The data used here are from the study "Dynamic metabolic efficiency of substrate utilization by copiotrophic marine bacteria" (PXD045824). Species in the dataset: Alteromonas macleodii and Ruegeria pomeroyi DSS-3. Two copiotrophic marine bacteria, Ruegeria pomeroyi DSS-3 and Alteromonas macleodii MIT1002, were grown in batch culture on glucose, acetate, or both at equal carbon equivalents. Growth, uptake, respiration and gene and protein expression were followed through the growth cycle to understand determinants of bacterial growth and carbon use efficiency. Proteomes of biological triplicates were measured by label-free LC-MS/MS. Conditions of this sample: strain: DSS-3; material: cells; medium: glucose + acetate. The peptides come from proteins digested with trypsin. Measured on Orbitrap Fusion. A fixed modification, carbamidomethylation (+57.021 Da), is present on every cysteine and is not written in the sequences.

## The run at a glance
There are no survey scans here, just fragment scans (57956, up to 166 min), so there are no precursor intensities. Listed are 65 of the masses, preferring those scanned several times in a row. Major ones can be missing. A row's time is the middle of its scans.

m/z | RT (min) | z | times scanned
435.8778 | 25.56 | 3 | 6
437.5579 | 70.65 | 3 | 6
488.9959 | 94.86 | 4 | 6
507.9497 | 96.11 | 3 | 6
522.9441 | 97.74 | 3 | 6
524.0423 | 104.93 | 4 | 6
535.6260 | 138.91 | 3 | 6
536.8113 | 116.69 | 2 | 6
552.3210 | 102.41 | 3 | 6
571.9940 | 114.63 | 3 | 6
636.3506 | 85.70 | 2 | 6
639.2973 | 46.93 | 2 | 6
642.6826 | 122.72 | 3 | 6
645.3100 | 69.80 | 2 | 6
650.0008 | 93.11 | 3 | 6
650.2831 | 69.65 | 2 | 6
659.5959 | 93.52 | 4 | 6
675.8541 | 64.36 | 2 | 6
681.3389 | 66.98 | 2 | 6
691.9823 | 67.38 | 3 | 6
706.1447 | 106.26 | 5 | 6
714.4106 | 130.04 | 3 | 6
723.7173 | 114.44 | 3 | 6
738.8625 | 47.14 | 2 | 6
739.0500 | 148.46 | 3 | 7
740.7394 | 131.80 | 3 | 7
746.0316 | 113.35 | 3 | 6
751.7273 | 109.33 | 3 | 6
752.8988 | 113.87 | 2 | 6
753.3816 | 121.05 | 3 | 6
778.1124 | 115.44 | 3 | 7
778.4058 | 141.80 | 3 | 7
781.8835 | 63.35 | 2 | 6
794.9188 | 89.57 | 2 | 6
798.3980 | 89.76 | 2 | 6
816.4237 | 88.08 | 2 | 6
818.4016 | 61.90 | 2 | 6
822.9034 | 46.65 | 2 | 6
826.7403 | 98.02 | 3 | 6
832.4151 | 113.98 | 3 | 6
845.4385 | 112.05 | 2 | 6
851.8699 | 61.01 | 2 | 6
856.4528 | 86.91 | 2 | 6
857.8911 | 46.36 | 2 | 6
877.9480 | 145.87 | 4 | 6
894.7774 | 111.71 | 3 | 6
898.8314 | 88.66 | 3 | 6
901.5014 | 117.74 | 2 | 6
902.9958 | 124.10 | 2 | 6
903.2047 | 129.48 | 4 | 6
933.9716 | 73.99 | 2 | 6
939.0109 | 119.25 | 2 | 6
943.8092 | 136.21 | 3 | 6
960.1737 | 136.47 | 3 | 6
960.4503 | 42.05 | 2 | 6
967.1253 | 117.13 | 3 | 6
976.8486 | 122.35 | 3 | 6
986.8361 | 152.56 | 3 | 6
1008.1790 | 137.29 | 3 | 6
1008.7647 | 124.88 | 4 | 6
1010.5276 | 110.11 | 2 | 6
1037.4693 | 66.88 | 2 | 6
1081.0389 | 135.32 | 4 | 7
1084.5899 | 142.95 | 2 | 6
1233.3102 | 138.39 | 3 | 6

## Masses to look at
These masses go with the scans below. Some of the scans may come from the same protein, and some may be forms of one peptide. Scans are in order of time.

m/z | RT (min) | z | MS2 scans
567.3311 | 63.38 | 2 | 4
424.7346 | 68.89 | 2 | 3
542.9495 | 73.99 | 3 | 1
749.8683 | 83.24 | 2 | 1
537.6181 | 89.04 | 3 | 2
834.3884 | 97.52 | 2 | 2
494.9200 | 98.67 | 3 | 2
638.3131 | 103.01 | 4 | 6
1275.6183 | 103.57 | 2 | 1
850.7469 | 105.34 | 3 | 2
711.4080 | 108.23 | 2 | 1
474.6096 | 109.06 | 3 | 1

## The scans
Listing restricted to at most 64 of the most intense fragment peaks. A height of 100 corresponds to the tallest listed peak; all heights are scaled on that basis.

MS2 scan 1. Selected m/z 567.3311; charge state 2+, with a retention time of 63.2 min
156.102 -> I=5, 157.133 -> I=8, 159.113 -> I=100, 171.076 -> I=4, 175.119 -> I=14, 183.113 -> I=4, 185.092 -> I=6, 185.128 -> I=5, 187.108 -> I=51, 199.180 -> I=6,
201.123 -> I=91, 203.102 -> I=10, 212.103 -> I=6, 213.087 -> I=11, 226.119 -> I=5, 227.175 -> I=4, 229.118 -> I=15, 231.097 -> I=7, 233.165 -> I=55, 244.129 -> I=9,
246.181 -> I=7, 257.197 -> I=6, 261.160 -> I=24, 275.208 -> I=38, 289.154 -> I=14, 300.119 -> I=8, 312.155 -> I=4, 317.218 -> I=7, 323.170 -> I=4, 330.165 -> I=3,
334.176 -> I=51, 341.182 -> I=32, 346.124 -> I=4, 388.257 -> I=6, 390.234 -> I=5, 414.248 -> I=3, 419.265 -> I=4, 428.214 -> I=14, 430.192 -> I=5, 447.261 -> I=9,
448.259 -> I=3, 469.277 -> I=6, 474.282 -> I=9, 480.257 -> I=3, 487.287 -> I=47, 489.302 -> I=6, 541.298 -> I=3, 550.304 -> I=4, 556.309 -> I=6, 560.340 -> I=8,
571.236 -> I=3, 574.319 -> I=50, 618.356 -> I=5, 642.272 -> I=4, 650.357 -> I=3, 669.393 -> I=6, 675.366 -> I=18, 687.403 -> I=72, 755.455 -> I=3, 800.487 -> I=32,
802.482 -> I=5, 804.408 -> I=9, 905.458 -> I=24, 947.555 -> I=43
Possible identities:
  SVFIISPDKK (confident)
Marked peaks: 159.11: a2; 183.11: int IS-H2O; 185.09: int SP; 187.11: b2; 199.18: int II-CO; 201.12: int IS; 213.09: int PD; 227.18: int II; 233.17: int FI-CO; 244.13: int DK; 257.20: y2-H2O; 261.16: int FI; 275.21: y2; 300.12: int SPD; 334.18: b3; 341.18: int PDK; 390.23: y3; 419.27: a4; 428.21: int SPDK; 447.26: b4; 469.28: y4-H2O; 474.28: y8²⁺; 487.29: y4; 556.31: y5-H2O; 560.34: b5; 574.32: y5; 669.39: y6-H2O; 687.40: y6; 800.49: y7; 947.56: y8
Likely co-fragmented peptide: DITEDATAAVK, 2+, precursor 567.29. Ions: 229.12: b2; 246.18: y2; 317.22: y3; 330.17: b3; 388.26: y4; 489.30: y5; 675.37: y7; 804.41: y8; 905.46: y9

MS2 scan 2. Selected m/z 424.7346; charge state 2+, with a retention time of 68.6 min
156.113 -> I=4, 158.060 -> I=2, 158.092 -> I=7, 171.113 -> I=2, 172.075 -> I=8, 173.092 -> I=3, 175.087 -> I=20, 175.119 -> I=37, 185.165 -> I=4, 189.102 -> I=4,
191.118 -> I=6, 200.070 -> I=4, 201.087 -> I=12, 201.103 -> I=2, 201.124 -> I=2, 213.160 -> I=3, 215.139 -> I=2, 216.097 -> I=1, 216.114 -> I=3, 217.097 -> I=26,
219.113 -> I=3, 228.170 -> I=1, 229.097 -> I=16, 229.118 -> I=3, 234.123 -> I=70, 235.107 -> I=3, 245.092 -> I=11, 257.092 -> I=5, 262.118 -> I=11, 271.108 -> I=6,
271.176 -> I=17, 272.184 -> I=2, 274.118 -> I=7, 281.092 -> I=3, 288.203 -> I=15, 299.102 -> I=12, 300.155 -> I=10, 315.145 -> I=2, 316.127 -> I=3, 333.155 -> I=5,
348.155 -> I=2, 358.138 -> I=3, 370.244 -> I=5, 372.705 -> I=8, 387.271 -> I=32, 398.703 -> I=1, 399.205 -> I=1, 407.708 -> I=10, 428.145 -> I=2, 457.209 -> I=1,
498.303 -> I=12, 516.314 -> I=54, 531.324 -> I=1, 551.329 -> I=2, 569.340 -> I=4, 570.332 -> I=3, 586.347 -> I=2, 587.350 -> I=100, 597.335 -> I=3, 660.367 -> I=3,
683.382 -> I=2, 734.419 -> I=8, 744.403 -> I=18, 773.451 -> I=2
Possible identities:
  NFAEVLR (confident)
Marked peaks: 158.09: y1-NH3; 173.09: int AE-CO; 175.12: y1; 185.17: int VL-CO; 191.12: int FA-CO; 201.09: int AE; 201.12: int EV-CO; 213.16: int VL; 219.11: int FA; 229.12: int EV; 234.12: a2; 245.09: b2-NH3; 262.12: b2; 271.18: y2-NH3; 288.20: y2; 300.16: int AEV; 315.15: b3-H2O; 316.13: b3-NH3; 333.16: b3; 348.16: int FAE; 370.24: y3-NH3; 387.27: y3; 498.30: y4-H2O; 516.31: y4; 569.34: y5-H2O; 587.35: y5; 734.42: y6

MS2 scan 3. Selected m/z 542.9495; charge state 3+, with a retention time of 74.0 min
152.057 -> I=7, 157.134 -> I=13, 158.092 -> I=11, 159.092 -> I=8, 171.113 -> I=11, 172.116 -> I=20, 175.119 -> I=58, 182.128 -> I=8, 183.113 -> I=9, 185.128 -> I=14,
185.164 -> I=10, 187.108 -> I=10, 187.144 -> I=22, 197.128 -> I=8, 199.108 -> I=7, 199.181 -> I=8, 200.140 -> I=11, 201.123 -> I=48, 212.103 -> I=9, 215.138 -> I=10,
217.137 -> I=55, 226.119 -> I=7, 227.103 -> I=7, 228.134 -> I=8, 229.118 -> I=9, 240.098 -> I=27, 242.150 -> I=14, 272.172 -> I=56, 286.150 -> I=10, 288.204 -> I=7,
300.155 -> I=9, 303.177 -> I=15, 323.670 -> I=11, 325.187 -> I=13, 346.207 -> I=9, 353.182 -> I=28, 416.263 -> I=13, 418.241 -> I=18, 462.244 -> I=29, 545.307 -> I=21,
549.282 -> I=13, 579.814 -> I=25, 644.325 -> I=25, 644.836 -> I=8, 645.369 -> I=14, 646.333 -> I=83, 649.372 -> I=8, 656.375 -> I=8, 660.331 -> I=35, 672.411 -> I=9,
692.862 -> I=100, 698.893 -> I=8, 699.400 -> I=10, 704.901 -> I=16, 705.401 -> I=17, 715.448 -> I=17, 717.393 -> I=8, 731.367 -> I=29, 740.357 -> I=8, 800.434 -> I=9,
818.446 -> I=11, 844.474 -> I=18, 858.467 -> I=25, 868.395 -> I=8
Possible identities:
  KLQLSM[Oxidation]TYPMSVGR (fairly confident)
Marked peaks: 158.09: y1-NH3; 175.12: y1; 323.67: y6²⁺; 418.24: y4; 549.28: y5; 646.33: y6; 717.39: b6; 800.43: b7-H2O; 818.45: b7

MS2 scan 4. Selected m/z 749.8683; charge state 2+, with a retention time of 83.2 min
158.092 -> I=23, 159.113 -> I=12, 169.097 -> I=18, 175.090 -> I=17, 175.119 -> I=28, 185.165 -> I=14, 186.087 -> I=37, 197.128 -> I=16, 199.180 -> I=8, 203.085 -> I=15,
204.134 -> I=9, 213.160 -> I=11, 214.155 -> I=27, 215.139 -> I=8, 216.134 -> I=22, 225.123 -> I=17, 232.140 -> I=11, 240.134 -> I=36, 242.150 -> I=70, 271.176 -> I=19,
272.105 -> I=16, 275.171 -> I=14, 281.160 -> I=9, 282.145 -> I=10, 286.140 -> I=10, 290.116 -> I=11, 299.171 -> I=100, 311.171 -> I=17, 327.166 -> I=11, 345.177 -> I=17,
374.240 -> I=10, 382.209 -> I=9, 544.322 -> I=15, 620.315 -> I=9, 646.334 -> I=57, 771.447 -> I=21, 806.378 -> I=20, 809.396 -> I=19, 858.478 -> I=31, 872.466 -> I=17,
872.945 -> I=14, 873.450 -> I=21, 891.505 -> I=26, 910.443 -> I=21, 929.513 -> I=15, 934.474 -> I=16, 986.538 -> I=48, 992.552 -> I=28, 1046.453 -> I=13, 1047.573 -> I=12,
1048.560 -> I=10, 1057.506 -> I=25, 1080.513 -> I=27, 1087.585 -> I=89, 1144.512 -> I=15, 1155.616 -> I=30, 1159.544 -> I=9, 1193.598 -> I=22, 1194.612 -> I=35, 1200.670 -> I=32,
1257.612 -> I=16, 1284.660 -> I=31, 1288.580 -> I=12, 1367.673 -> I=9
Possible identities:
  LQLSM[Oxidation]TYPMSVGR (fairly confident)
Marked peaks: 158.09: y1-NH3; 175.12: y1; 214.16: a2; 225.12: b2-NH3; 232.14: y2; 242.15: b2; 646.33: y6; 809.40: y7; 910.44: y8; 1080.51: y10-CH4SO; 1144.51: y10; 1193.60: y11-CH4SO
Likely co-fragmented peptide: NALITGASGGIGGAIAR, 2+, precursor 749.92. Ions: 186.09: b2; 299.17: b3; 544.32: y6; 771.45: y9; 858.48: y10; 929.51: y11; 986.54: y12; 1087.59: y13; 1200.67: y14

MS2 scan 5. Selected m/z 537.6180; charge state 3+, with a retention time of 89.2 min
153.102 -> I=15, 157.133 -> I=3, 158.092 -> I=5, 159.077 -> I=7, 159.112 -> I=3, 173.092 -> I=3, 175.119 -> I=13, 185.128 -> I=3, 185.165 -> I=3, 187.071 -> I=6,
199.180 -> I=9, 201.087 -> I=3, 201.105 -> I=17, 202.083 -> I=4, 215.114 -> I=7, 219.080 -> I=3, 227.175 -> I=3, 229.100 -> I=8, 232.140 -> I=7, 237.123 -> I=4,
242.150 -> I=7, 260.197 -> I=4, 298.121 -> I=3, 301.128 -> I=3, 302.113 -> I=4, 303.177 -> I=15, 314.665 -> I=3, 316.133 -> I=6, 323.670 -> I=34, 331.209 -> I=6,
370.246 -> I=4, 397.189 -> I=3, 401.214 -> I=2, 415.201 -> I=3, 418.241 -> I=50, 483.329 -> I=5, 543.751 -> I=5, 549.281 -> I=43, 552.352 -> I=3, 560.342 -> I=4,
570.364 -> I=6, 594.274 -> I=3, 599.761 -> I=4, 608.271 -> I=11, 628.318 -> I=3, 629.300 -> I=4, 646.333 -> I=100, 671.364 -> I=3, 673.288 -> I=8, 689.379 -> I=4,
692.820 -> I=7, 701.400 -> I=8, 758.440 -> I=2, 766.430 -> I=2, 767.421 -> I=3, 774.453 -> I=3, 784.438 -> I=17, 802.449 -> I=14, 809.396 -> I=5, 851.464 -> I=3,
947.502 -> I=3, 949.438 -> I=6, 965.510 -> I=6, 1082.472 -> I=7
Compared with scan 3, the neutral mass is about 15.99 Da lighter. Shared peaks include scan 3's y1, y4, y5, y6 and y6²⁺. Moved by the same mass: scan 3's b6 to 701.40, b7 to 802.45.
Possible identities:
  KLQLSMTYPMSVGR (confident)
Marked peaks: 158.09: y1-NH3; 175.12: y1; 201.11: int PM-CO; 215.11: y2-NH3; 219.08: int SM; 229.10: int PM; 232.14: y2; 242.15: int LQ; 298.12: int PMS-H2O; 314.67: y6-H2O²⁺; 316.13: int PMS; 323.67: y6²⁺; 331.21: y3; 370.25: b3; 401.21: y4-NH3; 415.20: int PMSV; 418.24: y4; 483.33: b4; 549.28: y5; 552.35: b5-H2O; 570.36: b5; 628.32: y6-H2O; 646.33: y6; 701.40: b6; 774.45: a7; 784.44: b7-H2O; 802.45: b7; 809.40: y7; 947.50: b8-H2O; 965.51: b8

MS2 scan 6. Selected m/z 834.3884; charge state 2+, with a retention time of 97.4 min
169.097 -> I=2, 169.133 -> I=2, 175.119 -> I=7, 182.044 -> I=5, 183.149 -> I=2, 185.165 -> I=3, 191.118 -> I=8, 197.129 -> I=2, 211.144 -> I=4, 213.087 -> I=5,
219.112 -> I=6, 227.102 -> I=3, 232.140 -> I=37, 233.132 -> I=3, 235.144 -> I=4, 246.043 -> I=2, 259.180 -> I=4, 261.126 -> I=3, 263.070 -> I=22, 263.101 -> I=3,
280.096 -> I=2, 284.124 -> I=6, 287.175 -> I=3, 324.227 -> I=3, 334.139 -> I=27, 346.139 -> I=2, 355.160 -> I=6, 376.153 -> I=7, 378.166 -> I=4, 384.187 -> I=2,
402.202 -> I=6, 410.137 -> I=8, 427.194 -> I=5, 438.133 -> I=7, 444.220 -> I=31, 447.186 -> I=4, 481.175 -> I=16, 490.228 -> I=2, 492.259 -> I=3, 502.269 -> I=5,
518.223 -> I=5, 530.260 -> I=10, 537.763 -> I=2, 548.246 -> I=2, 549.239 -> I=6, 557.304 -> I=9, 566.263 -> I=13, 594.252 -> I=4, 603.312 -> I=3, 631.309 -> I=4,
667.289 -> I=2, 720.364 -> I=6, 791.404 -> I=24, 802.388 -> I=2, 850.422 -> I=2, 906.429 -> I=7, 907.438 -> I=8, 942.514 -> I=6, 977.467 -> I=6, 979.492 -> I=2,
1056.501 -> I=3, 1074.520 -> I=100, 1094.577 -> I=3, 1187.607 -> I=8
Possible identities:
  AFDM[Oxidation]LPADAYLPDGR (confident)
Marked peaks: 169.10: int PA; 175.12: y1; 183.15: int LP-CO; 191.12: a2; 211.14: int LP; 213.09: int PD; 219.11: b2; 232.14: y2; 233.13: int M[Oxidation]L-CO; 261.13: int M[Oxidation]L; 263.07: int DM[Oxidation]; 263.10: int FD; 284.12: int PAD; 334.14: b3; 355.16: int PADA; 376.15: int DM[Oxidation]L; 410.14: int FDM[Oxidation]; 427.19: y4-NH3; 444.22: y4; 481.18: b4; 518.22: int PADAY; 530.26: b5-CH4SO; 537.76: y10²⁺; 557.30: y5; 631.31: int PADAYL; 720.36: y6; 791.40: y7; 802.39: p-CH4SO²⁺; 906.43: y8; 907.44: y8 13C; 977.47: y9; 1056.50: y10-H2O; 1074.52: y10; 1187.61: y11

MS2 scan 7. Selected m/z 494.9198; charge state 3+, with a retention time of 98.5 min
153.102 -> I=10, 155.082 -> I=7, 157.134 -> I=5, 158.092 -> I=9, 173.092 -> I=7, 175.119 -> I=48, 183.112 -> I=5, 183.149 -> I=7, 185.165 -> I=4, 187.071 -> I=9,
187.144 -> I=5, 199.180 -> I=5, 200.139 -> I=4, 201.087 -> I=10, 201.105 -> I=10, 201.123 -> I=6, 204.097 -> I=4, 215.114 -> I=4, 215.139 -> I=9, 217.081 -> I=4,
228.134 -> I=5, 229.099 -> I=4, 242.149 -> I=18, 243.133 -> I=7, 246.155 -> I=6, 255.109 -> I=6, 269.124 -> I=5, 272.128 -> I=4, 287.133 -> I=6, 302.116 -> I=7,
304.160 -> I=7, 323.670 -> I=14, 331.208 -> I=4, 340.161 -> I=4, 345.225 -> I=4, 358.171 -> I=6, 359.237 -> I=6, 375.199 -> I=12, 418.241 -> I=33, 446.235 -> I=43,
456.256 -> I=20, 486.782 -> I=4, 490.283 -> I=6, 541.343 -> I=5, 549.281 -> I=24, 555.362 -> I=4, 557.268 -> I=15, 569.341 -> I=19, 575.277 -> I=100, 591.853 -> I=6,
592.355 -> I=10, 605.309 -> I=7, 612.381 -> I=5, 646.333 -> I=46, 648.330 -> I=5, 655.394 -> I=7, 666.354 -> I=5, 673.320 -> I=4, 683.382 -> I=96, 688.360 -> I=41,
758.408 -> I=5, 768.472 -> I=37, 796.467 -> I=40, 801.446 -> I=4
Relative to scan 4, this peptide measures about 15.98 Da lighter. Shared peaks include scan 4's b2, y1 and y6.
Possible identities:
  LQLSMTYPMSVGR (confident)
Marked peaks: 158.09: y1-NH3; 175.12: y1; 215.11: y2-NH3; 242.15: b2; 323.67: y6²⁺; 331.21: y3; 418.24: y4; 549.28: y5; 646.33: y6
Likely co-fragmented peptide: DRLALNIIEAAER, 3+, precursor 495.28. Ions: 304.16: y2; 375.20: y3; 446.24: y4; 456.26: b4; 569.34: b5; 575.28: y5; 683.38: b6; 688.36: y6; 796.47: b7; 801.45: y7

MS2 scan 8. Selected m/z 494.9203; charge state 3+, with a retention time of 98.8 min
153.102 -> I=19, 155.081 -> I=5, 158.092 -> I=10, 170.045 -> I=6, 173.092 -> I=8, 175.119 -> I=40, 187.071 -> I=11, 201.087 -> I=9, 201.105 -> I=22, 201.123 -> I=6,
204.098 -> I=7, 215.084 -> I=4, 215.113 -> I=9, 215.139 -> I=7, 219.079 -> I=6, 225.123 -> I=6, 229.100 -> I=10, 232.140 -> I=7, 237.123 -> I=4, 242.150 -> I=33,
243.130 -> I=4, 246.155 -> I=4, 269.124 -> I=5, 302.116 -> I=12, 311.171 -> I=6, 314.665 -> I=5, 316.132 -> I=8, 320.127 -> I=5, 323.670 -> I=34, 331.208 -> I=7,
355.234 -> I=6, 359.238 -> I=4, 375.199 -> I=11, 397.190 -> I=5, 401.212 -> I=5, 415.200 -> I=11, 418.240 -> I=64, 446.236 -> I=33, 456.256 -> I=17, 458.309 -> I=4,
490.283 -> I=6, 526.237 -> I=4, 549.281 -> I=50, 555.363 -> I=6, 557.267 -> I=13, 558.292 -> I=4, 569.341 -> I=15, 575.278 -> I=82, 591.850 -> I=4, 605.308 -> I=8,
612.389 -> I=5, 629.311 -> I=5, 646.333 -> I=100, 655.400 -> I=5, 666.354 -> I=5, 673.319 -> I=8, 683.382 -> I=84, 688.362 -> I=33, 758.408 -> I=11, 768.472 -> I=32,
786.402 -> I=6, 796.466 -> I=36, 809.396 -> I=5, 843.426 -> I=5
Same precursor as scan 7 and at about the same time. Recurring here: that scan's b2, y1, y3, y4, y5, y6 and y6²⁺.
Possible identities:
  LQLSMTYPMSVGR (confident)
Marked peaks: 158.09: y1-NH3; 175.12: y1; 215.11: y2-NH3; 225.12: b2-NH3; 232.14: y2; 242.15: b2; 302.12: int SMT-H2O; 314.67: y6-H2O²⁺; 316.13: int PMS; 320.13: int SMT; 323.67: y6²⁺; 331.21: y3; 355.23: b3; 401.21: y4-NH3; 415.20: int PMSV; 418.24: y4; 549.28: y5; 629.31: y6-NH3; 646.33: y6; 809.40: y7
Likely co-fragmented peptide: DRLALNIIEAAER, 3+, precursor 495.28. Ions: 375.20: y3; 446.24: y4; 456.26: b4; 569.34: b5; 575.28: y5; 683.38: b6; 688.36: y6; 796.47: b7

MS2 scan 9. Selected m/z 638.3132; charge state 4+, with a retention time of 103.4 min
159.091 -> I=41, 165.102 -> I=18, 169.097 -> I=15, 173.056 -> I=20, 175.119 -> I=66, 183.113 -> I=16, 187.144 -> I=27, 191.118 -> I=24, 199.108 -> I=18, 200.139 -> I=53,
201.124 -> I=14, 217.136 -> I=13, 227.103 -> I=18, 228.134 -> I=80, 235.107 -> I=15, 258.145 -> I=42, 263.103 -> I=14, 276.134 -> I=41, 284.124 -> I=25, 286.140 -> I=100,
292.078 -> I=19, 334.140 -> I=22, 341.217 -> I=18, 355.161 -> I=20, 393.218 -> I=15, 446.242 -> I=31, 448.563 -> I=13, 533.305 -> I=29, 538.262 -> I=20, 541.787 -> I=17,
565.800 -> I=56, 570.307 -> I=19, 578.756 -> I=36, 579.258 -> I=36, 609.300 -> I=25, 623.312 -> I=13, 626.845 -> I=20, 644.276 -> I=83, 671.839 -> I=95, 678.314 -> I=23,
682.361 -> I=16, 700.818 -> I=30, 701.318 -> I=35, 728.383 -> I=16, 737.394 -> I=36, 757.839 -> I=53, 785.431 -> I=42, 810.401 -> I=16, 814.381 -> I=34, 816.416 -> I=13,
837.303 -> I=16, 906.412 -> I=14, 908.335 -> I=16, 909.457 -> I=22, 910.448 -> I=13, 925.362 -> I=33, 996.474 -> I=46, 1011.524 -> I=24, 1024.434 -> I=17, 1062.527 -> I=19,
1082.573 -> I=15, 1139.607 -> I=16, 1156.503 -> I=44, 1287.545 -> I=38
Possible identities:
  AFDMLPADAYLPDGRTPADSATVR (fairly confident)
Marked peaks: 175.12: y1; 191.12: a2; 334.14: b3; 533.31: y5; 565.80: y11²⁺; 623.31: y12²⁺; 671.84: y13²⁺; 728.38: y14²⁺; 816.42: y8

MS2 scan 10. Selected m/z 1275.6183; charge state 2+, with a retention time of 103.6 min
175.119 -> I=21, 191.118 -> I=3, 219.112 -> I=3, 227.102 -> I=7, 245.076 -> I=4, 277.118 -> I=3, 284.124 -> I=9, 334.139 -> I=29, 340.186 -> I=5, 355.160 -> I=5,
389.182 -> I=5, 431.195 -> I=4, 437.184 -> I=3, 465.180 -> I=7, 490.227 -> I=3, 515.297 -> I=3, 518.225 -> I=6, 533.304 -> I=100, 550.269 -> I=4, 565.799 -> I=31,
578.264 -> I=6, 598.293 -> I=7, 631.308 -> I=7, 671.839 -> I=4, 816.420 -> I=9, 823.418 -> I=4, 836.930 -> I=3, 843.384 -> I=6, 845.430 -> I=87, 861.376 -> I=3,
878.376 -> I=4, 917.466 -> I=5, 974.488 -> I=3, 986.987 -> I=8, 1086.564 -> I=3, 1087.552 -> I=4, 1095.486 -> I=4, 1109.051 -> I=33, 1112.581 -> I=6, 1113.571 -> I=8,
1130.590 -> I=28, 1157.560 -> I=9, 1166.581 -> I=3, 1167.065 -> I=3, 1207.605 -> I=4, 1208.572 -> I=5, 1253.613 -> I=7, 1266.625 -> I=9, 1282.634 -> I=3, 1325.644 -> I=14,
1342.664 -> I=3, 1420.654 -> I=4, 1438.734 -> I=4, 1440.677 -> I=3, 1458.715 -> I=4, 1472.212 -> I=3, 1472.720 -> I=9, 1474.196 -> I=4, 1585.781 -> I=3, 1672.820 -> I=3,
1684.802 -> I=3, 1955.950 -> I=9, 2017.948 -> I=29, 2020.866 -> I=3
The same neutral mass as scan 9, at another charge and at about the same time. The peaks in common include that scan's b3, y1, y5, y8 and y13²⁺.
Possible identities:
  AFDMLPADAYLPDGRTPADSATVR (confident)
Marked peaks: 175.12: y1; 191.12: a2; 219.11: b2; 284.12: int PAD; 334.14: b3; 355.16: int PADA; 437.18: a4; 465.18: b4; 515.30: y5-H2O; 518.23: int PADAY; 533.30: y5; 550.27: a5; 578.26: b5; 631.31: y6-NH3; 671.84: y13²⁺; 816.42: y8; 845.43: y16²⁺; 861.38: b8; 917.47: y9; 986.99: y19²⁺; 1095.49: b10; 1109.05: y21²⁺; 1112.58: y11-H2O; 1113.57: y11-NH3; 1130.59: y11; 1157.56: y22-H2O²⁺; 1208.57: b11; 1325.64: y13-NH3; 1342.66: y13; 1420.65: b13; 1438.73: y14-NH3; 1672.82: y16-NH3; 1955.95: y19-NH3; 2017.95: b19

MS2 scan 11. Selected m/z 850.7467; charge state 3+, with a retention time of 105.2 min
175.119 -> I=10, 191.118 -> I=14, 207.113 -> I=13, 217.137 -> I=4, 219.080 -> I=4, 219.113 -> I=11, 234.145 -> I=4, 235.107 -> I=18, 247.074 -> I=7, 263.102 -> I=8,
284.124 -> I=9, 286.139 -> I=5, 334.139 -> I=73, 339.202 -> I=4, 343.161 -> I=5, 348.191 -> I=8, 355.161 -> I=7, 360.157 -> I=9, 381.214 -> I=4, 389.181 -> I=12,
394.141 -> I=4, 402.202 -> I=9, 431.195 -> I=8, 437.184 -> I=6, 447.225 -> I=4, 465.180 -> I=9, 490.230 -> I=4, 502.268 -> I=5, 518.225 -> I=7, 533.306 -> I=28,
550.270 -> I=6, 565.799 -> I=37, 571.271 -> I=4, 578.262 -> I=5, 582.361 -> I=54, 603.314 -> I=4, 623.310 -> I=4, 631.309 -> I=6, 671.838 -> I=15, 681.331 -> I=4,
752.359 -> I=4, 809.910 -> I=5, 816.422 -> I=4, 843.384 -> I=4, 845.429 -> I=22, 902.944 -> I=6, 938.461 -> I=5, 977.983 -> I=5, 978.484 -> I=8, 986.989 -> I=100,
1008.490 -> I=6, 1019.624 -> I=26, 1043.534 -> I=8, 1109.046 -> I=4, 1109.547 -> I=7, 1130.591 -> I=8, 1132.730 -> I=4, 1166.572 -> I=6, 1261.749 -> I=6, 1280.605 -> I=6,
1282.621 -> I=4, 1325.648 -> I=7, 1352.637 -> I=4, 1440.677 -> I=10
The same neutral mass as scan 10, in a different charge state, but 2 min later. Recurring here: that scan's y1, y5, y8, y11, y13²⁺, y16²⁺, y19²⁺ and y21²⁺.
Possible identities:
  AFDMLPADAYLPDGRTPADSATVR (confident)
Marked peaks: 175.12: y1; 191.12: a2; 207.11: int AY-CO; 219.08: int DM-CO; 219.11: b2; 235.11: int AY; 247.07: int DM; 263.10: int FD; 284.12: int PAD; 334.14: b3; 348.19: int AYL; 355.16: int PADA; 360.16: int DML; 394.14: int FDM; 437.18: a4; 465.18: b4; 518.23: int PADAY; 533.31: y5; 550.27: a5; 565.80: y11²⁺; 578.26: b5; 623.31: y12²⁺; 631.31: y6-NH3; 671.84: y13²⁺; 809.91: y15²⁺; 816.42: y8; 845.43: y16²⁺; 902.94: y17²⁺; 938.46: y18²⁺; 977.98: y19-H2O²⁺; 978.48: y19-NH3²⁺; 986.99: y19²⁺; 1043.53: y20²⁺; 1109.05: y21²⁺; 1109.55: y21²⁺ 13C; 1130.59: y11; 1166.57: y22²⁺; 1325.65: y13-NH3

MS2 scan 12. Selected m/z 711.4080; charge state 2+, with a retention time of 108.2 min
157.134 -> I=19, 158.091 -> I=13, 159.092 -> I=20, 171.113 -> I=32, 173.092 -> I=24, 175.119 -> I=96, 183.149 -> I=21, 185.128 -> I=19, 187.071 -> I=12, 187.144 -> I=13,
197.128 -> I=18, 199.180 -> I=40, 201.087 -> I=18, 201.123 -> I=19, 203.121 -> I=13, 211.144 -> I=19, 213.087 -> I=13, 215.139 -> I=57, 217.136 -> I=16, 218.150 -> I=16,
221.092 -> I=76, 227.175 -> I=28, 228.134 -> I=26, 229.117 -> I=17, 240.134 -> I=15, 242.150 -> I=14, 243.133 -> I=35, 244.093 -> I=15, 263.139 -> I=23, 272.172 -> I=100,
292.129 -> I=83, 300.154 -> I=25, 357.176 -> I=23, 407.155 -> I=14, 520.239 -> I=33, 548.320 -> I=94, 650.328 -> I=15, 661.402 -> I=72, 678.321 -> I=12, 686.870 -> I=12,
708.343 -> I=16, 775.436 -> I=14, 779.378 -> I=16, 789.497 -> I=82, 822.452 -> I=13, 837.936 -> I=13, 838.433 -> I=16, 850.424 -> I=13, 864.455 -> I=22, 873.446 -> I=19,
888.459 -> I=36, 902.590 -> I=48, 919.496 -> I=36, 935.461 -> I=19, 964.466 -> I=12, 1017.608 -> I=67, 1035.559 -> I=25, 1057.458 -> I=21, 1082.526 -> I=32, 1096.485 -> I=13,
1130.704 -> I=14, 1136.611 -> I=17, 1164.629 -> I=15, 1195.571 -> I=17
Possible identities:
  YGALDIKLPYLR (confident)
Marked peaks: 158.09: y1-NH3; 175.12: y1; 221.09: b2; 242.15: int GAL; 292.13: b3; 300.15: int ALD; 357.18: int GALD; 520.24: b5; 548.32: y4; 661.40: y5; 789.50: y6; 902.59: y7; 1017.61: y8
Likely co-fragmented peptide: MLDRDPEAELNAAWFEAR, 3+, precursor 712.01. Ions: 708.34: y5; 779.38: y6; 850.42: y7; 964.47: y8; 1057.46: b9

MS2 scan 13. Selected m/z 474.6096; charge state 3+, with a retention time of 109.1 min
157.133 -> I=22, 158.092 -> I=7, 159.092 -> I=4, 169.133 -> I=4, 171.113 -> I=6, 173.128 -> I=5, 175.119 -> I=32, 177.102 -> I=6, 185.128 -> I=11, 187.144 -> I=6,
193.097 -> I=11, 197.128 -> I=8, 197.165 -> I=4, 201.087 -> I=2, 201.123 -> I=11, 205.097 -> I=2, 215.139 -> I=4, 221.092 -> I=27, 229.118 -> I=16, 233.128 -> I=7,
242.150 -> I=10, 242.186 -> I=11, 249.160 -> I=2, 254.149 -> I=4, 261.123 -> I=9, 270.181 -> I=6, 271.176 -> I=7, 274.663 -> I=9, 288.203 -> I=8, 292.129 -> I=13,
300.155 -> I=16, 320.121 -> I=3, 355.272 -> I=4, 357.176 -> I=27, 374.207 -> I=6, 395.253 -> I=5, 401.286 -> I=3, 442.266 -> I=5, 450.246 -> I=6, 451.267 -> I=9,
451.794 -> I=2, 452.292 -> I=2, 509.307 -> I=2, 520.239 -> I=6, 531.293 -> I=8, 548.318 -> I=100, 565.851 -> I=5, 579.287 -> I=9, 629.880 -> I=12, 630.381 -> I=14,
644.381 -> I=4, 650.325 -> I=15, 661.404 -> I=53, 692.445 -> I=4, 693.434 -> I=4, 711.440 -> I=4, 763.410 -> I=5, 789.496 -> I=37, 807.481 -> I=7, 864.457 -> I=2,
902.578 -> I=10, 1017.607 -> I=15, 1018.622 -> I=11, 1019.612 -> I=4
Same neutral mass as scan 12, at another charge. Shared peaks include that scan's b3, b5, y1, y4, y5, y6, y7 and y8.
Possible identities:
  YGALDIKLPYLR (confident)
Marked peaks: 157.13: int AL-CO; 158.09: y1-NH3; 175.12: y1; 185.13: int AL; 193.10: a2; 201.12: int LD-CO; 221.09: b2; 229.12: int LD; 233.13: int PY-CO; 242.15: int GAL; 242.19: int IK; 261.12: int PY; 271.18: y2-NH3; 274.66: y4²⁺; 288.20: y2; 292.13: b3; 300.16: int ALD; 355.27: int IKL; 357.18: int GALD; 374.21: int LPY; 395.25: y6²⁺; 451.27: y3; 451.79: y7²⁺; 452.29: y7²⁺ 13C; 509.31: y8²⁺; 520.24: b5; 531.29: y4-NH3; 548.32: y4; 565.85: y9²⁺; 629.88: y11²⁺; 630.38: y11²⁺ 13C; 644.38: y5-NH3; 661.40: y5; 789.50: y6; 902.58: y7; 1017.61: y8

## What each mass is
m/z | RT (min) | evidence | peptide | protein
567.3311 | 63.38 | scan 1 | SVFIISPDKK | Alkyl hydroperoxide reductase C (Q5LN29)
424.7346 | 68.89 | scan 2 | NFAEVLR | Alkyl hydroperoxide reductase C (Q5LN29)
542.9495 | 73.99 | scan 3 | KLQLSM[Oxidation]TYPMSVGR | Alkyl hydroperoxide reductase C (Q5LN29)
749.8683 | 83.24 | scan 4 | LQLSM[Oxidation]TYPMSVGR | Alkyl hydroperoxide reductase C (Q5LN29)
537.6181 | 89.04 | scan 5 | KLQLSMTYPMSVGR | Alkyl hydroperoxide reductase C (Q5LN29)
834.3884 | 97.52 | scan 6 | AFDM[Oxidation]LPADAYLPDGR | Alkyl hydroperoxide reductase C (Q5LN29)
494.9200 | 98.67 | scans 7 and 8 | LQLSMTYPMSVGR | Alkyl hydroperoxide reductase C (Q5LN29)
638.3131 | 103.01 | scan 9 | AFDMLPADAYLPDGRTPADSATVR | Alkyl hydroperoxide reductase C (Q5LN29)
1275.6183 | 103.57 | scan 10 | AFDMLPADAYLPDGRTPADSATVR | Alkyl hydroperoxide reductase C (Q5LN29)
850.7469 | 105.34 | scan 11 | AFDMLPADAYLPDGRTPADSATVR | Alkyl hydroperoxide reductase C (Q5LN29)
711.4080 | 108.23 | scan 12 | YGALDIKLPYLR | Alkyl hydroperoxide reductase C (Q5LN29)
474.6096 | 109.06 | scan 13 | YGALDIKLPYLR | Alkyl hydroperoxide reductase C (Q5LN29)

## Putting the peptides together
- Scans 1, 2, 3, 4, 5, 6, 7, 8, 9, 10, 11, 12 and 13: 7 peptides of Alkyl hydroperoxide reductase C (SPO3383, Q5LN29). These scans cover residues 107-160 and 200-211 of its 217 residues.